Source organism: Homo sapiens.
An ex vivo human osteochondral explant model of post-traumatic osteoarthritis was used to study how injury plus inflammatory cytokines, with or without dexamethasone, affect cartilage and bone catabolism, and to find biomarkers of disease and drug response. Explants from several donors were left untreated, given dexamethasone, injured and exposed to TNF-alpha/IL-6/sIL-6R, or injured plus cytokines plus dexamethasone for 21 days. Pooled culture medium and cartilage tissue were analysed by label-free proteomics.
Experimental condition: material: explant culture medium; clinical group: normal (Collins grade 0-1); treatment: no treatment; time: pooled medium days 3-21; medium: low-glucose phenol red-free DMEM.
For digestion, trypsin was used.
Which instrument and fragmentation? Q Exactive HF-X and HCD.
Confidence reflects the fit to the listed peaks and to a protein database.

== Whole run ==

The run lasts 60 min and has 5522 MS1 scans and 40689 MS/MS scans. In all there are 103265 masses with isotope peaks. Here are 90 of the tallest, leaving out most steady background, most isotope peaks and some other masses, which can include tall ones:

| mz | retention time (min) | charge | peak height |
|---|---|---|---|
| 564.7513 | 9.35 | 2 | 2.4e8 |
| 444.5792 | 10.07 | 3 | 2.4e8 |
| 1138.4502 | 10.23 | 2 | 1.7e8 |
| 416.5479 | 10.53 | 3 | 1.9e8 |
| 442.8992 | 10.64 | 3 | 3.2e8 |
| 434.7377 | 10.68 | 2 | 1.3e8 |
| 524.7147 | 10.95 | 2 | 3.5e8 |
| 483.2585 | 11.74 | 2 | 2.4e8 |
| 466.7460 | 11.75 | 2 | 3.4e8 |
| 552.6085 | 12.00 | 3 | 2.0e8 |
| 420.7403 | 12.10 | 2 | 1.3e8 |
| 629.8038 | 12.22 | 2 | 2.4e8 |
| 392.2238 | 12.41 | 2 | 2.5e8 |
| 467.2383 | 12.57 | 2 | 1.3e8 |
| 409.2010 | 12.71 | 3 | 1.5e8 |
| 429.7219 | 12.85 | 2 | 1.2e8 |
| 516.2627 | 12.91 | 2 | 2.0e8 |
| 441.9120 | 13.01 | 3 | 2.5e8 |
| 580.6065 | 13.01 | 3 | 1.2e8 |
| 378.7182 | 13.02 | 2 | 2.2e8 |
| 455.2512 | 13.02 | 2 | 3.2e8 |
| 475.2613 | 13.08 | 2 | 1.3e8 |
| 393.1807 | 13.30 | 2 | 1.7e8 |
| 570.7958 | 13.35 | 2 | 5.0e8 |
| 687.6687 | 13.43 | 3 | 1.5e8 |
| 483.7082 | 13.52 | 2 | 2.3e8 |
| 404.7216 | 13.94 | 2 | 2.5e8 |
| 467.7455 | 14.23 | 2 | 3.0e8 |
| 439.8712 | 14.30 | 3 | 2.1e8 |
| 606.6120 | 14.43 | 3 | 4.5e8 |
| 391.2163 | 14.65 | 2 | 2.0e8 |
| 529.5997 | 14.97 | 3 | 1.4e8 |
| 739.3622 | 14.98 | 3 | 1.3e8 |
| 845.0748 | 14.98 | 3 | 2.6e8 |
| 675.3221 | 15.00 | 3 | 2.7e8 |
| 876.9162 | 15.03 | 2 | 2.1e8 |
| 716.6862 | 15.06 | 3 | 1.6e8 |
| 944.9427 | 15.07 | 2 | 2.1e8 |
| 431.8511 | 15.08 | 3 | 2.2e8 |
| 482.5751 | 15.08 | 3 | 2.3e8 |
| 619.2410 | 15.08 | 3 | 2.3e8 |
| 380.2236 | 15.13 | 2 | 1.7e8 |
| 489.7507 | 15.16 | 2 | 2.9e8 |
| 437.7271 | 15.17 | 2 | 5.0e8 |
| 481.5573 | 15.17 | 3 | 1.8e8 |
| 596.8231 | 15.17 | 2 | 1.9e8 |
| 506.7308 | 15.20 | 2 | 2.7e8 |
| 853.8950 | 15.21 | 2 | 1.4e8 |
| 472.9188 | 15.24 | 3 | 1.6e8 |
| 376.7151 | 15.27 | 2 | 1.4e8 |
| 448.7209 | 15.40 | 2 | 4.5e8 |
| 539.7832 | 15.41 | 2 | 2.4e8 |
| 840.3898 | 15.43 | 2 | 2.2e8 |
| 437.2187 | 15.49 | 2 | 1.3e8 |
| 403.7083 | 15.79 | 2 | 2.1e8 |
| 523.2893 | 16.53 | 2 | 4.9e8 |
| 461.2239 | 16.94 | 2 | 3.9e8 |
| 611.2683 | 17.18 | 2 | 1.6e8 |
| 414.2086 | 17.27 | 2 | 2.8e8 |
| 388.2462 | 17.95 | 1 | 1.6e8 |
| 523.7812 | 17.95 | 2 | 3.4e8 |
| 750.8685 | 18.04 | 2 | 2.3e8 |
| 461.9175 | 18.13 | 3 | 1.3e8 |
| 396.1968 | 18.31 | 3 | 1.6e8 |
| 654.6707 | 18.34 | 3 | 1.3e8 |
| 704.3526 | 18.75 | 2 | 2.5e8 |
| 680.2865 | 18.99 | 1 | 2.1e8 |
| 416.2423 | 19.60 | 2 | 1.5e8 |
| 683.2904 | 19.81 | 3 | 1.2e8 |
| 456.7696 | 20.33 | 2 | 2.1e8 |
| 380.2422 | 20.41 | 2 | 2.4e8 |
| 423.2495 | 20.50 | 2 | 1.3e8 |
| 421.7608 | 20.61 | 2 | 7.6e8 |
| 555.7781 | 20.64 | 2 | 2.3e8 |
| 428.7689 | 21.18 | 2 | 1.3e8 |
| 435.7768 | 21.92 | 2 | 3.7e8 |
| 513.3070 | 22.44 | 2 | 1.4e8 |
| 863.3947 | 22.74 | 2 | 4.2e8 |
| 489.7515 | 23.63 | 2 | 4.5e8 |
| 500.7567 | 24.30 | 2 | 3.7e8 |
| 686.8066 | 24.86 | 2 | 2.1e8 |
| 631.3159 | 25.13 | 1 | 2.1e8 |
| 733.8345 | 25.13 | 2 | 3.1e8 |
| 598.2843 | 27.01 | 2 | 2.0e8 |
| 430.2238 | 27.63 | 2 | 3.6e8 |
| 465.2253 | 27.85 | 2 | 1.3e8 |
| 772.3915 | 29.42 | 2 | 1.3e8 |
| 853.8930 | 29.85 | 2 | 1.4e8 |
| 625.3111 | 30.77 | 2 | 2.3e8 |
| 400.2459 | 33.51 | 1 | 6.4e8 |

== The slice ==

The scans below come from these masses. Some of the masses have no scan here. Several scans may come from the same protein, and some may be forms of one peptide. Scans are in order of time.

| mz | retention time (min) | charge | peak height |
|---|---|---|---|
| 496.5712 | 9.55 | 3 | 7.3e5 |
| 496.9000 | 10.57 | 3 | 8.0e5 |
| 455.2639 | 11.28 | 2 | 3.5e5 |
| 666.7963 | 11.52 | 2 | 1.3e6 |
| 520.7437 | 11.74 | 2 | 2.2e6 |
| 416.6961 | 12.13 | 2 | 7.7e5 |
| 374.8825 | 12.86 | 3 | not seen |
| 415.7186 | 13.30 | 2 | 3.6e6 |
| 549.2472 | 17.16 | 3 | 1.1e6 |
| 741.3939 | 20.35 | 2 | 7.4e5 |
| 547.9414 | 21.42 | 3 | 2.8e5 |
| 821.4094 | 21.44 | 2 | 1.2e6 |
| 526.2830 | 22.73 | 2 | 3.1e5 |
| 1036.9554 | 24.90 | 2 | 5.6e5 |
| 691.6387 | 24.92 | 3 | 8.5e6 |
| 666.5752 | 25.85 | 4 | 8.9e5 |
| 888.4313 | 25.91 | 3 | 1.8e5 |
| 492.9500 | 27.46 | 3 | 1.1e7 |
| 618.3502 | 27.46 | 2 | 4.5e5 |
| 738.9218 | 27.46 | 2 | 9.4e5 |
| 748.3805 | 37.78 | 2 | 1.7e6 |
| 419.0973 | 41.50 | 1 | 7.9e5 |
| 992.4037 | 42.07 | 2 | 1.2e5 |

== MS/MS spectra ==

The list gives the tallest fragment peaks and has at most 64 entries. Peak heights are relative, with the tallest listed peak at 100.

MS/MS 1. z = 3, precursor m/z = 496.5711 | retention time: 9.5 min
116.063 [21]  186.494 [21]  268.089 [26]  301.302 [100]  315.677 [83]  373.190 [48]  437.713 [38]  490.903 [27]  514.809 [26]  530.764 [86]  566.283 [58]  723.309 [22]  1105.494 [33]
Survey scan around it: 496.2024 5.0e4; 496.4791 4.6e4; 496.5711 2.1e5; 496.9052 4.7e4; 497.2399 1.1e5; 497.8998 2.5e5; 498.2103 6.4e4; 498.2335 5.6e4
Interpreted peaks: 530.764 is y10(2+), 315.677 is y6(2+), 566.283 is y11(2+), 373.190 is y7(2+), 437.713 is y8(2+), 490.903 is p-17(3+)
Top candidate: GGNQASVEN[+0.9840]GNAGRR
P(correct): 0.85
Source protein: Extracellular superoxide dismutase [Cu-Zn] (SOD3, P08294)

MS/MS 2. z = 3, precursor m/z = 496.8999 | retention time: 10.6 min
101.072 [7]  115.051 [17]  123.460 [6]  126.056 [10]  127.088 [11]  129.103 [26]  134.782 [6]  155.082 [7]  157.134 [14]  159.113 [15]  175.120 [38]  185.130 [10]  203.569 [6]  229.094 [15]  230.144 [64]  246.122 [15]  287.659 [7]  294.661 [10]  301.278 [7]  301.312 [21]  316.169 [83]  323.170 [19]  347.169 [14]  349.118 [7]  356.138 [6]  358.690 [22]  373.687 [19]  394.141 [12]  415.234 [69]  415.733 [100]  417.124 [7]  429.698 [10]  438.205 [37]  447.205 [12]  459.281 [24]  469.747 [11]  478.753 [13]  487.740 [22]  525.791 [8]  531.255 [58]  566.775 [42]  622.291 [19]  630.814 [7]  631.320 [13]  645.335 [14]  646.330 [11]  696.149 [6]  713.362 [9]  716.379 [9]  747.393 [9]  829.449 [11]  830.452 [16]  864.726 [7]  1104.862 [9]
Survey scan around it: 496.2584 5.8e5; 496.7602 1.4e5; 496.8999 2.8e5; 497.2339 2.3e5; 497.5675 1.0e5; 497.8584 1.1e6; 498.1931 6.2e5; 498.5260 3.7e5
Relative to scan 1, the neutral mass is about 0.99 Da heavier. Moved by the same mass, divided by the ion's charge: scan 1's y6(2+) to 316.169, y7(2+) to 373.687, y8(2+) to 438.205, y10(2+) to 531.255, y11(2+) to 566.775.
Interpreted peaks: 316.169 is y6(2+), 230.144 is y4(2+), 531.255 is y10(2+), 566.775 is y11(2+), 175.120 is y1, 438.205 is y8(2+), 459.281 is y4, 487.740 is y9(2+), 373.687 is y7(2+), 622.291 is y12-17(2+), 115.051 is b2, 229.094 is b3, 101.072 is Imm-Q, 287.659 is y5(2+)
Top candidate: GGNQASVEN[+0.9840]GN[+0.9840]AGRR
P(correct): 0.99
Source protein: Extracellular superoxide dismutase [Cu-Zn] (SOD3, P08294)

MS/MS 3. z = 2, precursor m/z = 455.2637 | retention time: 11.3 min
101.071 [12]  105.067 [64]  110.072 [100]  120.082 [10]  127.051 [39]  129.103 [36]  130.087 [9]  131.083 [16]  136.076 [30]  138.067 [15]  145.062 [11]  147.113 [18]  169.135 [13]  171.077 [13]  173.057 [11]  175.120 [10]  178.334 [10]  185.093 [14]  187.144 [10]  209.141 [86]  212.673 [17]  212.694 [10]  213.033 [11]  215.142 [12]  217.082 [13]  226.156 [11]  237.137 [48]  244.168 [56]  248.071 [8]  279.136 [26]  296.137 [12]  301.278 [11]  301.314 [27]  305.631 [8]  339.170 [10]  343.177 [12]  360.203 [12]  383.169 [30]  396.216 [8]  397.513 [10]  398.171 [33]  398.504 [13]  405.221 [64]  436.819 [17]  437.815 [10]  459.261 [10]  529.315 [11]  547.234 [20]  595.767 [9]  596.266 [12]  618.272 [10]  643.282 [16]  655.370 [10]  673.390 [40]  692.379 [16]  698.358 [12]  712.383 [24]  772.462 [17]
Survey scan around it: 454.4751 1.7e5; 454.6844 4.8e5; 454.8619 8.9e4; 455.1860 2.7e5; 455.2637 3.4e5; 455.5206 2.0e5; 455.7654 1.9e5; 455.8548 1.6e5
Interpreted peaks: 110.072 is Imm-H, 209.141 is a2, 244.168 is y2, 237.137 is b2, 673.390 is y6, 129.103 is y1-18, 147.113 is y1, 772.462 is y7, 101.071 is Imm-Q, 226.156 is y2-18, 459.261 is y4, 130.087 is y1-17
Top candidate: HVTLSQPK
P(correct): 0.98
Source protein: Beta-2-microglobulin (B2M, P61769)

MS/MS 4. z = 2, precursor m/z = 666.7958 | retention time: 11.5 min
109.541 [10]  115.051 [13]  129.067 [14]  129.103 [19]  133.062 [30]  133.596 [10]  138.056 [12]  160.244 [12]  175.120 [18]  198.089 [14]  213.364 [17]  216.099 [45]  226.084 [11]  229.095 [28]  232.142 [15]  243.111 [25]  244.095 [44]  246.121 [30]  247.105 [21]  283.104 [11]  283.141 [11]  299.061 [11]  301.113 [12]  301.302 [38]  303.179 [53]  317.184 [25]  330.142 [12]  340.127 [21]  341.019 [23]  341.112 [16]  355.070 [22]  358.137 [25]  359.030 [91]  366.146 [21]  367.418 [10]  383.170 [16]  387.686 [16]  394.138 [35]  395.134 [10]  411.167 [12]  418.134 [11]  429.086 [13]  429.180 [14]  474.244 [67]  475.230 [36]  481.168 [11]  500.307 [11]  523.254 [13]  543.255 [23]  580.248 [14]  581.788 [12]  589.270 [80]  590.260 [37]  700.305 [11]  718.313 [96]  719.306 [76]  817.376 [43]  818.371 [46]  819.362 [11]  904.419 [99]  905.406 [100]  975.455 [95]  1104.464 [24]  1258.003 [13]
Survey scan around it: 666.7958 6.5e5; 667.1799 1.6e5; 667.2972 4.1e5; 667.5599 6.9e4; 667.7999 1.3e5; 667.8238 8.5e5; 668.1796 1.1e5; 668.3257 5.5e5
Compared with scan 2, this peptide measures about 156.10 Da lighter. Shared peaks include scan 2's b2, b3 and y1. Shifted by that mass: scan 2's y4 to 303.179 (y3 here).
Interpreted peaks: 904.419 is y9, 718.313 is y7, 975.455 is y10, 589.270 is y6, 474.244 is y5, 303.179 is y3, 817.376 is y8, 229.095 is b3, 358.137 is b4, 243.111 is internal GNA, 340.127 is b4-18, 175.120 is y1, 341.112 is b4-17, 232.142 is y2, 429.180 is b5, 115.051 is b2, 411.167 is b5-18, 330.142 is a4, 700.305 is y7-18
Top candidate: GGNQ[+0.9840]ASVEN[+0.9840]GNAGR
P(correct): 0.60
Close rivals: GGNQ[+0.9840]ASVENGN[+0.9840]AGR (0.20); GGN[+0.9840]QASVEN[+0.9840]GNAGR (0.10)
The site of the modification is ambiguous.
Source protein: Extracellular superoxide dismutase [Cu-Zn] (SOD3, P08294)

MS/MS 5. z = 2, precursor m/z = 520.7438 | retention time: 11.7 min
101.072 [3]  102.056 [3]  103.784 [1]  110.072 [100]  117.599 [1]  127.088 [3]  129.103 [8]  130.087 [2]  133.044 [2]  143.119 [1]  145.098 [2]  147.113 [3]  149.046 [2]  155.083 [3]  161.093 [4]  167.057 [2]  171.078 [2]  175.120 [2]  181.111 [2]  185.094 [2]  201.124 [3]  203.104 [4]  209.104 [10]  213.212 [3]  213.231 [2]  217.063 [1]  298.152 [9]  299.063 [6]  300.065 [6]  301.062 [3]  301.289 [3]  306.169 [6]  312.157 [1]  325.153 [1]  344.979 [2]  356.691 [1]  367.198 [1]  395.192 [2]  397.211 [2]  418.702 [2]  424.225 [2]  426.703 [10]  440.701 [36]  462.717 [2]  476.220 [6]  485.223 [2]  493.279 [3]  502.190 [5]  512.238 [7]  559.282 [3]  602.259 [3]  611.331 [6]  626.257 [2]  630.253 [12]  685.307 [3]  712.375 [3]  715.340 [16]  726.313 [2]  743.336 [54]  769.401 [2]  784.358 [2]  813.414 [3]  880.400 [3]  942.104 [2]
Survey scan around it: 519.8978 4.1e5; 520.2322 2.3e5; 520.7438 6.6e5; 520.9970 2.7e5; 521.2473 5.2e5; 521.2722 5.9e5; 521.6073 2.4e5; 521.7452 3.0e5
Interpreted peaks: 110.072 is Imm-H, 743.336 is b7, 440.701 is b8(2+), 715.340 is a7, 630.253 is b6, 209.104 is internal HA, 298.152 is y3, 512.238 is p-17(2+), 476.220 is b9(2+), 502.190 is b4, 161.093 is y2, 602.259 is a6, 880.400 is b8, 726.313 is b7-17, 181.111 is internal HA-28
Top candidate: RDDDGALHAA
P(correct): 0.95
Source protein: Extracellular superoxide dismutase [Cu-Zn] (SOD3, P08294)

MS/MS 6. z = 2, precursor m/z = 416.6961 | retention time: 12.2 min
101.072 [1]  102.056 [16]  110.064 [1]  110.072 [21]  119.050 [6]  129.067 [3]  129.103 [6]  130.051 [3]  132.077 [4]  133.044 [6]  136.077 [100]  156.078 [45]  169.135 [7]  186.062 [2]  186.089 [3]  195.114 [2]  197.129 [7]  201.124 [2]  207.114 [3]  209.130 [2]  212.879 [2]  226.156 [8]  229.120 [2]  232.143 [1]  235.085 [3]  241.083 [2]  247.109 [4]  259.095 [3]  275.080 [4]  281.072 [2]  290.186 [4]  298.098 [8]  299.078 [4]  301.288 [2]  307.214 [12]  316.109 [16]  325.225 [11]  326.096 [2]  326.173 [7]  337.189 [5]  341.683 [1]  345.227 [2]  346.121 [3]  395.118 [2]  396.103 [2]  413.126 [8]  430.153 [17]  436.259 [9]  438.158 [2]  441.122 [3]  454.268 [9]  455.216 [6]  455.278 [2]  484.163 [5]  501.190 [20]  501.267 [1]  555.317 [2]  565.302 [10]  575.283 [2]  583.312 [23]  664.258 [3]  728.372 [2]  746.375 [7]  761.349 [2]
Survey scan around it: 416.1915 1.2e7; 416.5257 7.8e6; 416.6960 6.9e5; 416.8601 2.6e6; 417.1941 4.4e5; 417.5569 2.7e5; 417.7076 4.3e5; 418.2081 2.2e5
Interpreted peaks: 102.056 is Imm-E, 129.067 is b2, 575.283 is y5, 761.349 is y7, 345.227 is y3, 232.143 is y2, 101.072 is a2
Top candidate: AGEDDLGR
P(correct): 0.70
Source protein: Extracellular superoxide dismutase [Cu-Zn] (SOD3, P08294), if the peptide is right

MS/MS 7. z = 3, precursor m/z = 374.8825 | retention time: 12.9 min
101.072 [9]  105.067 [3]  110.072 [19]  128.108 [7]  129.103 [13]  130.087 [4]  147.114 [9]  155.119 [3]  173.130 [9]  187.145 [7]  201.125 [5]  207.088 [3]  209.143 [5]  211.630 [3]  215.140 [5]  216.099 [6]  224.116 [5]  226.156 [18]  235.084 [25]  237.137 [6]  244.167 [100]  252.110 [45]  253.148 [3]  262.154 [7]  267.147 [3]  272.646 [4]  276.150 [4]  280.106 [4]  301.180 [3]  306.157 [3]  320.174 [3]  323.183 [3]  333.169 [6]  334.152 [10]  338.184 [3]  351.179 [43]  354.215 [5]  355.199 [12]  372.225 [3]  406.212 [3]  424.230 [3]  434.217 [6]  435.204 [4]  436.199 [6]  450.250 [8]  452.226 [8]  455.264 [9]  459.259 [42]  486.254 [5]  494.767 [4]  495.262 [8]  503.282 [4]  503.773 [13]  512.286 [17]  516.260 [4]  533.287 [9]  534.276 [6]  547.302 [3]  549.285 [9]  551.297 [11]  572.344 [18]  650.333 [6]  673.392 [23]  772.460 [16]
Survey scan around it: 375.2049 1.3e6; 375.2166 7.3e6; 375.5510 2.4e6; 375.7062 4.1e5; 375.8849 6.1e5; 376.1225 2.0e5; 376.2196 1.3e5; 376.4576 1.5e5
Compared with scan 3, this peptide measures about 213.11 Da heavier. The peaks in common include scan 3's y1, y2, y4, y6 and y7. Shifted by that mass: that scan's b2 to 450.250 (b4 here).
Interpreted peaks: 244.167 is y2, 252.110 is internal NH, 351.179 is b3, 459.259 is y4, 673.392 is y6, 110.072 is Imm-H, 572.344 is y5, 226.156 is y2-18, 512.286 is y9(2+), 772.460 is y7, 503.773 is y9-17(2+), 129.103 is y1-18, 355.199 is y3-17, 551.297 is b5, 334.152 is b3-17, 147.114 is y1, 173.130 is internal VT-28, 533.287 is b5-18, 101.072 is Imm-Q, 455.264 is y8(2+), 450.250 is b4, 452.226 is internal NHVT, 187.145 is internal TL-28, 333.169 is b3-18, 216.099 is internal SQ, 237.137 is internal HV, 354.215 is y3-18, 224.116 is internal NH-28, 209.143 is internal HV-28, 215.140 is internal TL, 201.125 is internal VT, 503.282 is y9-18(2+), 276.150 is b5(2+), 130.087 is y1-17, 372.225 is y3, 267.147 is b5-18(2+), 323.183 is a3, 320.174 is internal HVT-18, 338.184 is internal HVT
Top candidate: VNHVTLSQPK
P(correct): 0.99
Source protein: Beta-2-microglobulin (B2M, P61769)

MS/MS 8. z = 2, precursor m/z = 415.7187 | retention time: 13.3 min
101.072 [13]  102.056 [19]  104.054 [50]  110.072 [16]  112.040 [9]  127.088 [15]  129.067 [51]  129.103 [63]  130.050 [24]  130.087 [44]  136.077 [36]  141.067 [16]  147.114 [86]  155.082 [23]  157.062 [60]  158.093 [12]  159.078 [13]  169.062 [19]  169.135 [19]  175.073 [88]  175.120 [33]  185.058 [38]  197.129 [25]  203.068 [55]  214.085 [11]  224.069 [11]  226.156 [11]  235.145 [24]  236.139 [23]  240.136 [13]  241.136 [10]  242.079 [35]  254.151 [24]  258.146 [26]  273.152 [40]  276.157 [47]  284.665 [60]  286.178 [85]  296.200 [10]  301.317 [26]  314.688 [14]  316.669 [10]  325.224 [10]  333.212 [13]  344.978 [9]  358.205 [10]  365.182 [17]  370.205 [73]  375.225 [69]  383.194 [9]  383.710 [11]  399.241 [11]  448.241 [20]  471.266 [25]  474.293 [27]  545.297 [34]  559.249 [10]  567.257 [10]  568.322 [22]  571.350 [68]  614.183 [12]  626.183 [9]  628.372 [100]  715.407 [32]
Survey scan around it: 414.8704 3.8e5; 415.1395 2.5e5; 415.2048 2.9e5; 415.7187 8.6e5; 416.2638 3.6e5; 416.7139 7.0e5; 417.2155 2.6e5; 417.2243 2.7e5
Interpreted peaks: 147.114 is y1, 129.103 is y1-18, 276.157 is y2, 130.087 is y1-17, 273.152 is y5(2+), 545.297 is y5, 715.407 is y7, 258.146 is a3, 448.241 is y4, 102.056 is Imm-E, 365.182 is b4-18, 358.205 is y7(2+), 383.194 is b4
Top candidate: DGLPATEK
P(correct): 0.95
Source protein: Vascular endothelial growth factor receptor 1 (FLT1, P17948)

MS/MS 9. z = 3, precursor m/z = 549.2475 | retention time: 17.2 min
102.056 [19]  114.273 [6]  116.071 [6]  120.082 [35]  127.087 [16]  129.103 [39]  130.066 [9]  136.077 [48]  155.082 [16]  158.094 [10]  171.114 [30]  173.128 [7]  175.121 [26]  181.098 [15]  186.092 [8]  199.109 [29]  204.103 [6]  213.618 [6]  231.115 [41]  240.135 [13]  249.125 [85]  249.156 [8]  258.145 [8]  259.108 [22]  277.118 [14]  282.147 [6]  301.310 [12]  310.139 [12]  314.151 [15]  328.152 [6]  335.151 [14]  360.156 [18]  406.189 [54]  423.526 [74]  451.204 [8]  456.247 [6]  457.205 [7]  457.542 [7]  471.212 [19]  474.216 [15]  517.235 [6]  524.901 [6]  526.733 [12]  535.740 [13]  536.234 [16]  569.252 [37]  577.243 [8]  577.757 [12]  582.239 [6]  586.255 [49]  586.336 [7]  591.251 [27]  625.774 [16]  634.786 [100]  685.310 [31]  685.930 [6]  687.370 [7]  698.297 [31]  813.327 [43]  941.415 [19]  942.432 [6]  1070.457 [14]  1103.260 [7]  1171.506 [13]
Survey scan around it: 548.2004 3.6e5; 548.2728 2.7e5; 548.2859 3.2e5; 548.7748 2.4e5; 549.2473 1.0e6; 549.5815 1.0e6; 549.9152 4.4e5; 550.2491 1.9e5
Interpreted peaks: 634.786 is y10(2+), 249.125 is a2, 423.526 is y10(3+), 406.189 is y3, 586.255 is y9(2+), 136.077 is Imm-Y, 813.327 is y6, 569.252 is y4, 120.082 is Imm-F, 685.310 is y11(2+), 698.297 is y5, 171.114 is internal TP-28, 199.109 is internal TP, 175.121 is y1, 259.108 is b2-18, 941.415 is y7, 471.212 is y7(2+), 102.056 is a1, 360.156 is b3-18, 625.774 is y10-18(2+), 536.234 is internal KDEY, 181.098 is internal TP-18, 1070.457 is y8, 335.151 is y2, 277.118 is b2, 535.740 is y8(2+), 1171.506 is y9, 240.135 is internal EK-18, 310.139 is internal PTE-18, 526.733 is y8-18(2+), 158.094 is y1-17, 258.145 is internal EK, 577.243 is y9-18(2+), 457.205 is b4-18, 328.152 is internal PTE, 456.247 is internal PTEK
Top candidate: EFTPTEKDEYAC[+57.0215]R
P(correct): 0.99
Source protein: Beta-2-microglobulin (B2M, P61769)

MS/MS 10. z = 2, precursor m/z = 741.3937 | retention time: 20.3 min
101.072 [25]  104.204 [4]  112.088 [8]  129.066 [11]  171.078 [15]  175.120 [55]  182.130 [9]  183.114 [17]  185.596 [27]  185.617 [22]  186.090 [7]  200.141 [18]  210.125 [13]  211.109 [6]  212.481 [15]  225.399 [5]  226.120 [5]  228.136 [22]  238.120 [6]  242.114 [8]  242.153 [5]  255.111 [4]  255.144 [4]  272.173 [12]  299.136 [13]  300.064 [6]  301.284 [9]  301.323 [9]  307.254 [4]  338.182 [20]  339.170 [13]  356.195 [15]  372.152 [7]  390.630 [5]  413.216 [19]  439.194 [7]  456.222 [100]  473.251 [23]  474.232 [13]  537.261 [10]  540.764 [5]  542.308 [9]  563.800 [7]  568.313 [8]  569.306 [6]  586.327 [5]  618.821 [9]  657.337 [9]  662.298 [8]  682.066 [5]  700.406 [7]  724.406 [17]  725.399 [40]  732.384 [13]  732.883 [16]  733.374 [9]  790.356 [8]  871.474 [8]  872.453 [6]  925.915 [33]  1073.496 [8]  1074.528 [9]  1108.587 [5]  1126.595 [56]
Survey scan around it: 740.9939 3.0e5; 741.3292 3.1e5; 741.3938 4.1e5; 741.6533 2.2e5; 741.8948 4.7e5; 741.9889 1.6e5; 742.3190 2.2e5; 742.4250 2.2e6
Interpreted peaks: 1126.595 is y11, 175.120 is y1, 101.072 is a1, 228.136 is b2, 338.182 is b3-18, 200.141 is a2, 732.883 is p-17(2+), 356.195 is b3, 732.384 is p-18(2+), 210.125 is b2-18, 339.170 is b3-17, 272.173 is y2, 618.821 is y12-18(2+), 542.308 is y5, 657.337 is y6, 871.474 is y8, 112.088 is Imm-R-17, 563.800 is y11(2+), 211.109 is b2-17, 1108.587 is y11-18, 255.144 is y2-17
Top candidate: QVQPSATLDAAQPR
P(correct): 0.99
Source protein: Extracellular superoxide dismutase [Cu-Zn] (SOD3, P08294)

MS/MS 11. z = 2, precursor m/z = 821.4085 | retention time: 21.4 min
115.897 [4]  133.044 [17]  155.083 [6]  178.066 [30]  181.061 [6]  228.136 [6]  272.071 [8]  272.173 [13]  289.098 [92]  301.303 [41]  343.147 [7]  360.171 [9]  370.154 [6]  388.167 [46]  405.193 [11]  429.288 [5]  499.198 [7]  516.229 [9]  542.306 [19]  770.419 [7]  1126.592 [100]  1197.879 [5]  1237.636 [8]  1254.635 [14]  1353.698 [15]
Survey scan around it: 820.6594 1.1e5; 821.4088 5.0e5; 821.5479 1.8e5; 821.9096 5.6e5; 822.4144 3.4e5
Compared with scan 10, this peptide measures about 160.03 Da heavier. The peaks in common include that scan's y2, y5 and y11. Shifted by that mass: scan 10's b2 to 388.167 (b3 here), b3 to 516.229 (b4 here).
Interpreted peaks: 1126.592 is y11, 289.098 is b2, 388.167 is b3, 542.306 is y5, 133.044 is a1, 272.173 is y2, 516.229 is b4, 360.171 is a3, 272.071 is b2-17, 770.419 is y7, 499.198 is b4-17, 370.154 is b3-18, 228.136 is internal QV
Top candidate: C[+57.0215]QVQPSATLDAAQPR
P(correct): 0.90
Source protein: Extracellular superoxide dismutase [Cu-Zn] (SOD3, P08294)

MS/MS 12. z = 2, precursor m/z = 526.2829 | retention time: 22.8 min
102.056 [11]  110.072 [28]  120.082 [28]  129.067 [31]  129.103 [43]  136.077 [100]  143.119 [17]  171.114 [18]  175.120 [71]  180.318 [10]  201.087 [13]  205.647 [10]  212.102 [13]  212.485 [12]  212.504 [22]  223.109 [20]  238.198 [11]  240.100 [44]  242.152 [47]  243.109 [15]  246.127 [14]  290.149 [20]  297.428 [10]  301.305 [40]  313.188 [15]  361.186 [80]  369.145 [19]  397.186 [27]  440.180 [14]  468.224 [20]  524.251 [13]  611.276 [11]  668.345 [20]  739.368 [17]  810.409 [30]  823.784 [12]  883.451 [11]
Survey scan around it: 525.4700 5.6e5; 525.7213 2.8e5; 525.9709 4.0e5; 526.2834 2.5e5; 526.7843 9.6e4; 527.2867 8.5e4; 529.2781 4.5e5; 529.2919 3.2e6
Interpreted peaks: 361.186 is y8-18(2+), 242.152 is b3, 129.067 is b2, 810.409 is y9, 110.072 is Imm-H, 397.186 is y4, 668.345 is y7, 468.224 is y5, 739.368 is y8, 313.188 is b4, 243.109 is y2
Top candidate: AGLAASLAGPHS
P(correct): 0.99
Source protein: Extracellular superoxide dismutase [Cu-Zn] (SOD3, P08294)

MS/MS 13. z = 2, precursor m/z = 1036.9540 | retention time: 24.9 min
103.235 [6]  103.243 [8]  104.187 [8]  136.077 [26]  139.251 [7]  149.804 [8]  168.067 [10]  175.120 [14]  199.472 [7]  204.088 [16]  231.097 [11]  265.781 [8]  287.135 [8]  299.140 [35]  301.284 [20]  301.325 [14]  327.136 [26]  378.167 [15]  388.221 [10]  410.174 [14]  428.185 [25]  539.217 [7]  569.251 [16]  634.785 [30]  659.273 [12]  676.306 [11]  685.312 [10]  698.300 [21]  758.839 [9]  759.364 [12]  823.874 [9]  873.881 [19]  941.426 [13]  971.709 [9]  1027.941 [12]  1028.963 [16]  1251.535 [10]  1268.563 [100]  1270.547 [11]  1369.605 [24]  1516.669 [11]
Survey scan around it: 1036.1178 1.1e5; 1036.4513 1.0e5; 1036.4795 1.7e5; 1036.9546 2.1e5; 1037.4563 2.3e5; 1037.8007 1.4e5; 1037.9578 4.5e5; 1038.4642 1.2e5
Against scan 9, the neutral mass is about 427.17 Da heavier. Recurring here: scan 9's y1, y4, y5, y7, y10(2+) and y11(2+).
Interpreted peaks: 1268.563 is y10, 299.140 is a2, 634.785 is y10(2+), 136.077 is Imm-Y, 327.136 is b2, 428.185 is b3, 1369.605 is y11, 698.300 is y5, 873.881 is y14(2+), 569.251 is y4, 378.167 is internal TEF, 410.174 is b3-18, 175.120 is y1, 941.426 is y7, 1027.941 is p-18(2+), 1516.669 is y12, 231.097 is internal TE, 676.306 is y11-18(2+), 1251.535 is y10-17, 685.312 is y11(2+), 758.839 is y12(2+), 539.217 is b4-18
Top candidate: YYTEFTPTEKDEYAC[+57.0215]R
P(correct): 0.99
Source protein: Beta-2-microglobulin (B2M, P61769)

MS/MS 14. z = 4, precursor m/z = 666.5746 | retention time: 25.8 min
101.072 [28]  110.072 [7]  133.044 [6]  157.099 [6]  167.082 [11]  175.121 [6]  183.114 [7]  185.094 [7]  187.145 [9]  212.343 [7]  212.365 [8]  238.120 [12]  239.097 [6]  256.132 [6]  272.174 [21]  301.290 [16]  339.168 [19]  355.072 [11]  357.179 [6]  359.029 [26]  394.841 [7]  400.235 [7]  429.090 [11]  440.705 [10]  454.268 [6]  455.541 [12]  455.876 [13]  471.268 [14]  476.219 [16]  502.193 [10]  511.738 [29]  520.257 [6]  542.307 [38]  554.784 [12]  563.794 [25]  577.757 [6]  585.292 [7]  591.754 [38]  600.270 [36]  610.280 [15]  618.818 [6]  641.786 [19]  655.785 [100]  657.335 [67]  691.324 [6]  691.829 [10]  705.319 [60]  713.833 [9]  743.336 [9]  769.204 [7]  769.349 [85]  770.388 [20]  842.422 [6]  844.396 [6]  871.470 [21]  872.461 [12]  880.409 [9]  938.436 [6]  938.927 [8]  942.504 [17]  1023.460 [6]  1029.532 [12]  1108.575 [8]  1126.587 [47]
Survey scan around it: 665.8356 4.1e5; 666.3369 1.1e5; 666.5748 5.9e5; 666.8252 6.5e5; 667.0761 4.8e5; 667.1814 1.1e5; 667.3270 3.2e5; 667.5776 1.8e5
Against scan 11, the neutral mass is about 1021.47 Da heavier. Recurring here: scan 11's y2, y5 and y11.
Interpreted peaks: 655.785 is b12(2+), 769.349 is b14(2+), 657.335 is y6, 705.319 is b13(2+), 1126.587 is y11, 591.754 is b11(2+), 542.307 is y5, 511.738 is b10(2+), 101.072 is Imm-Q, 563.794 is y11(2+), 871.470 is y8, 272.174 is y2, 942.504 is y9, 476.219 is b9(2+), 471.268 is y4, 238.120 is internal PSA-18, 1029.532 is y10, 167.082 is internal PS-18, 440.705 is b8(2+), 502.193 is b4, 743.336 is b7, 880.409 is b8, 938.927 is b18-17(2+), 1108.575 is y11-18, 185.094 is internal PS, 400.235 is y3, 394.841 is b11(3+), 110.072 is Imm-H, 585.292 is internal PSATLD, 175.121 is y1, 256.132 is internal PSA, 133.044 is Imm-C(cam), 157.099 is internal PS-28, 357.179 is internal DGAL, 618.818 is y12-18(2+), 938.436 is b18-18(2+)
Top candidate: RDDDGALHAAC[+57.0215]QVQPSATLDAAQPR
P(correct): 0.99
Source protein: Extracellular superoxide dismutase [Cu-Zn] (SOD3, P08294)

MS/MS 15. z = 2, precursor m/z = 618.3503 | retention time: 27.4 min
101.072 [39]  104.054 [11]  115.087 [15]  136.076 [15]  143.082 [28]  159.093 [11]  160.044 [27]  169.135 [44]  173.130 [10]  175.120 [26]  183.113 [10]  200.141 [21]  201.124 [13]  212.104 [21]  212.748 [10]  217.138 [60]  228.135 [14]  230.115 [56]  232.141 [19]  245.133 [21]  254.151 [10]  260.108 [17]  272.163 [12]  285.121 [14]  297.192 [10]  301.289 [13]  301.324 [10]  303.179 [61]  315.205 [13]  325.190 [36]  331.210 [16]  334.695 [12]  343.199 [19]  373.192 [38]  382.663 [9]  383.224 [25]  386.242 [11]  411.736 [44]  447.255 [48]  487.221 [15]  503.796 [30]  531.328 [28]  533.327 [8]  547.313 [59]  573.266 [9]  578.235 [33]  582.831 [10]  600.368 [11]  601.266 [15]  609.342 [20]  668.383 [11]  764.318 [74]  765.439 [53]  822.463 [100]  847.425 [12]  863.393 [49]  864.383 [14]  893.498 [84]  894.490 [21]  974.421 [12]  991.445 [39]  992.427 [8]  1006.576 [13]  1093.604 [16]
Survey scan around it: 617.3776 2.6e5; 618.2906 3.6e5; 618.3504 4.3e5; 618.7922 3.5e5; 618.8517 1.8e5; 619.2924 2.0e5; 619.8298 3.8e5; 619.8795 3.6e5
Interpreted peaks: 822.463 is y8, 893.498 is y9, 547.313 is y11(2+), 230.115 is b3, 765.439 is y7, 447.255 is y9(2+), 411.736 is y8(2+), 325.190 is b4-18, 503.796 is y10(2+), 143.082 is b2, 531.328 is y5, 175.120 is y1, 383.224 is y7(2+), 212.104 is b3-18, 609.342 is p-18(2+), 232.141 is y2, 343.199 is b4, 331.210 is y3, 115.087 is a2, 201.124 is internal SL, 315.205 is a4, 1006.576 is y10, 272.163 is internal ASL, 334.695 is y6(2+), 668.383 is y6, 582.831 is y12(2+), 173.130 is internal SL-28, 183.113 is internal SL-18, 254.151 is internal ASL-18
Top candidate: AASLAGPHSIVGR
P(correct): 0.99
Source protein: Extracellular superoxide dismutase [Cu-Zn] (SOD3, P08294)

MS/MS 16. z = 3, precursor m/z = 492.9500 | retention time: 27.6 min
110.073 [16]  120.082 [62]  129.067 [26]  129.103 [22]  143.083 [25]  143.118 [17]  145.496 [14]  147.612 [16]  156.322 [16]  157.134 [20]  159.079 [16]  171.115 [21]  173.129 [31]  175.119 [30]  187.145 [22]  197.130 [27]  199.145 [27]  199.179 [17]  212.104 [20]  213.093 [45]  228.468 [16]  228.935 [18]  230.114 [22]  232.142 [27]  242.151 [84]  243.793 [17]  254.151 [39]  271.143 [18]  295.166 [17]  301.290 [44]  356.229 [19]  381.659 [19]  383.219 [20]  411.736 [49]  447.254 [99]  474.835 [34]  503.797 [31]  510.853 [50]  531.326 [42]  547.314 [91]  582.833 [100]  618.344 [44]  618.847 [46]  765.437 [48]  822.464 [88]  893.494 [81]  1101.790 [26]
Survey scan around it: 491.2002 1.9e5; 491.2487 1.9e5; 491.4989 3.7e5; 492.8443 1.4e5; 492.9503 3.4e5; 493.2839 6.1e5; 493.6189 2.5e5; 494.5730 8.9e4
Relative to scan 15, this peptide measures about 241.14 Da heavier. The two peak together, so the shorter may have broken off the longer in the ion source. Recurring here: scan 15's y7(2+), y8, y8(2+), y9, y9(2+), y10(2+), y11(2+) and y12(2+).
Interpreted peaks: 582.833 is y12(2+), 447.254 is y9(2+), 547.314 is y11(2+), 822.464 is y8, 242.151 is b3, 893.494 is y9, 411.736 is y8(2+), 765.437 is y7, 618.847 is y13(2+) iso1, 618.344 is y13(2+), 531.326 is y5, 503.797 is y10(2+), 175.119 is y1, 232.142 is y2, 129.067 is b2, 143.083 is internal AA, 230.114 is internal AAS, 171.115 is internal GL, 212.104 is internal AAS-18, 383.219 is y7(2+), 143.118 is internal GL-28, 159.079 is internal AS, 110.073 is Imm-H
Top candidate: AGLAASLAGPHSIVGR
P(correct): 0.99
Source protein: Extracellular superoxide dismutase [Cu-Zn] (SOD3, P08294)

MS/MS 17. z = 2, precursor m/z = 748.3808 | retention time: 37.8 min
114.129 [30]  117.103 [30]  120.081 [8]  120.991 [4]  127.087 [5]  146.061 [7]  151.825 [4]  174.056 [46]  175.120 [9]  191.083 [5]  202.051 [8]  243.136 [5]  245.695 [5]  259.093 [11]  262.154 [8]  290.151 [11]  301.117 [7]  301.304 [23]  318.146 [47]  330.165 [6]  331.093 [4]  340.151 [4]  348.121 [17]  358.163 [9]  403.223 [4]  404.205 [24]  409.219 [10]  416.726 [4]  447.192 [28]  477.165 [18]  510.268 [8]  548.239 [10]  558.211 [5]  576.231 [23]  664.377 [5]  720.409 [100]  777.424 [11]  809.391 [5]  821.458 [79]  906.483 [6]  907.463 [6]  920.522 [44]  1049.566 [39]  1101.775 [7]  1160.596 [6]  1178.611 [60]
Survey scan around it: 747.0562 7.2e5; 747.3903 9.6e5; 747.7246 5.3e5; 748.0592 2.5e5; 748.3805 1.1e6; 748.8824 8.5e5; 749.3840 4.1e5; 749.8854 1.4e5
Interpreted peaks: 1178.611 is y10, 318.146 is b3, 920.522 is y8, 1049.566 is y9, 447.192 is b4, 576.231 is b5, 290.151 is a3, 548.239 is a5, 120.081 is Imm-F, 1160.596 is y10-18
Top candidate: M[+15.9949]GLEELQSQFGLK
P(correct): 0.90
Source protein: Membrane metallo-endopeptidase-like 1 (MMEL1, Q495T6)

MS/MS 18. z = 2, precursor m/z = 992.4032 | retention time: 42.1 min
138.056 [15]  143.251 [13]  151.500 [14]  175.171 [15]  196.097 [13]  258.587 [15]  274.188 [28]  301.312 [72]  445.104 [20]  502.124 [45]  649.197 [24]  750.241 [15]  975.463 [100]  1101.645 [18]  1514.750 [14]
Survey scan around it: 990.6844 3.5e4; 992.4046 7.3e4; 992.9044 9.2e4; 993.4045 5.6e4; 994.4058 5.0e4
Interpreted peaks: 975.463 is y8, 502.124 is b5, 274.188 is y2, 649.197 is b6, 445.104 is b4, 750.241 is b7
Top candidate: C[+39.9949]EDGGFTC[+57.0215]VPLC[+57.0215]SEDVR
P(correct): 0.35
Source protein: CCN family member 5 (CCN5, O76076), if the peptide is right

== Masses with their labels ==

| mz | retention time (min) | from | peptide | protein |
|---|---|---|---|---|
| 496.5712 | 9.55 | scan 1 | GGNQASVEN[+0.9840]GNAGRR | SOD3 |
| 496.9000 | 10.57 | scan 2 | GGNQASVEN[+0.9840]GN[+0.9840]AGRR | SOD3 |
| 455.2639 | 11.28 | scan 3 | HVTLSQPK | B2M |
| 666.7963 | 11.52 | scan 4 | GGNQ[+0.9840]ASVEN[+0.9840]GNAGR (site uncertain) | SOD3 |
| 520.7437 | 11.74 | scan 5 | RDDDGALHAA | SOD3 |
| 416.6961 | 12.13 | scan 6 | AGEDDLGR (uncertain) | SOD3, if the peptide is right |
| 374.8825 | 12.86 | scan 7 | VNHVTLSQPK | B2M |
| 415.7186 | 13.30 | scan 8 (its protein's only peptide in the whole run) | DGLPATEK | FLT1 (rests on one peptide) |
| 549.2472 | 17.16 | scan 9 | EFTPTEKDEYAC[+57.0215]R | B2M |
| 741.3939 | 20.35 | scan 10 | QVQPSATLDAAQPR | SOD3 |
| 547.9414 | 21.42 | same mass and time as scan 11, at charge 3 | C[+57.0215]QVQPSATLDAAQPR | SOD3 |
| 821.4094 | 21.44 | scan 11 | C[+57.0215]QVQPSATLDAAQPR | SOD3 |
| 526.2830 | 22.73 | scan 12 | AGLAASLAGPHS | SOD3 |
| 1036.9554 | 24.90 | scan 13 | YYTEFTPTEKDEYAC[+57.0215]R | B2M |
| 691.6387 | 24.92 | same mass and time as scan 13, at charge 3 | YYTEFTPTEKDEYAC[+57.0215]R | B2M |
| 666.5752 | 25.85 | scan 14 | RDDDGALHAAC[+57.0215]QVQPSATLDAAQPR | SOD3 |
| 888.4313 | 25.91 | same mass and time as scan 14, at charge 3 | RDDDGALHAAC[+57.0215]QVQPSATLDAAQPR | SOD3 |
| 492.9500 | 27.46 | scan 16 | AGLAASLAGPHSIVGR | SOD3 |
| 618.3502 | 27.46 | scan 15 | AASLAGPHSIVGR | SOD3 |
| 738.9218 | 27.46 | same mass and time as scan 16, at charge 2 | AGLAASLAGPHSIVGR | SOD3 |
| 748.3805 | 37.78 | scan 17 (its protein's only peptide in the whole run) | M[+15.9949]GLEELQSQFGLK | MMEL1 (rests on one peptide) |
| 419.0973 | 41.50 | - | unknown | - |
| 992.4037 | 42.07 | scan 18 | C[+39.9949]EDGGFTC[+57.0215]VPLC[+57.0215]SEDVR (only a guess) | CCN5, if the peptide is right |

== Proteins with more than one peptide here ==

- Scans 1, 2, 4, 5, 10, 11, 12, 14, 15 and 16: 9 peptides of Extracellular superoxide dismutase [Cu-Zn] (SOD3, P08294). These scans cover residues 53-77, 161-176 and 190-204 of its 240 residues. Scan 6 may belong here too.
- Scans 3, 7, 9 and 13: 4 peptides of Beta-2-microglobulin (B2M, P61769). These scans cover residues 86-111 of its 119 residues.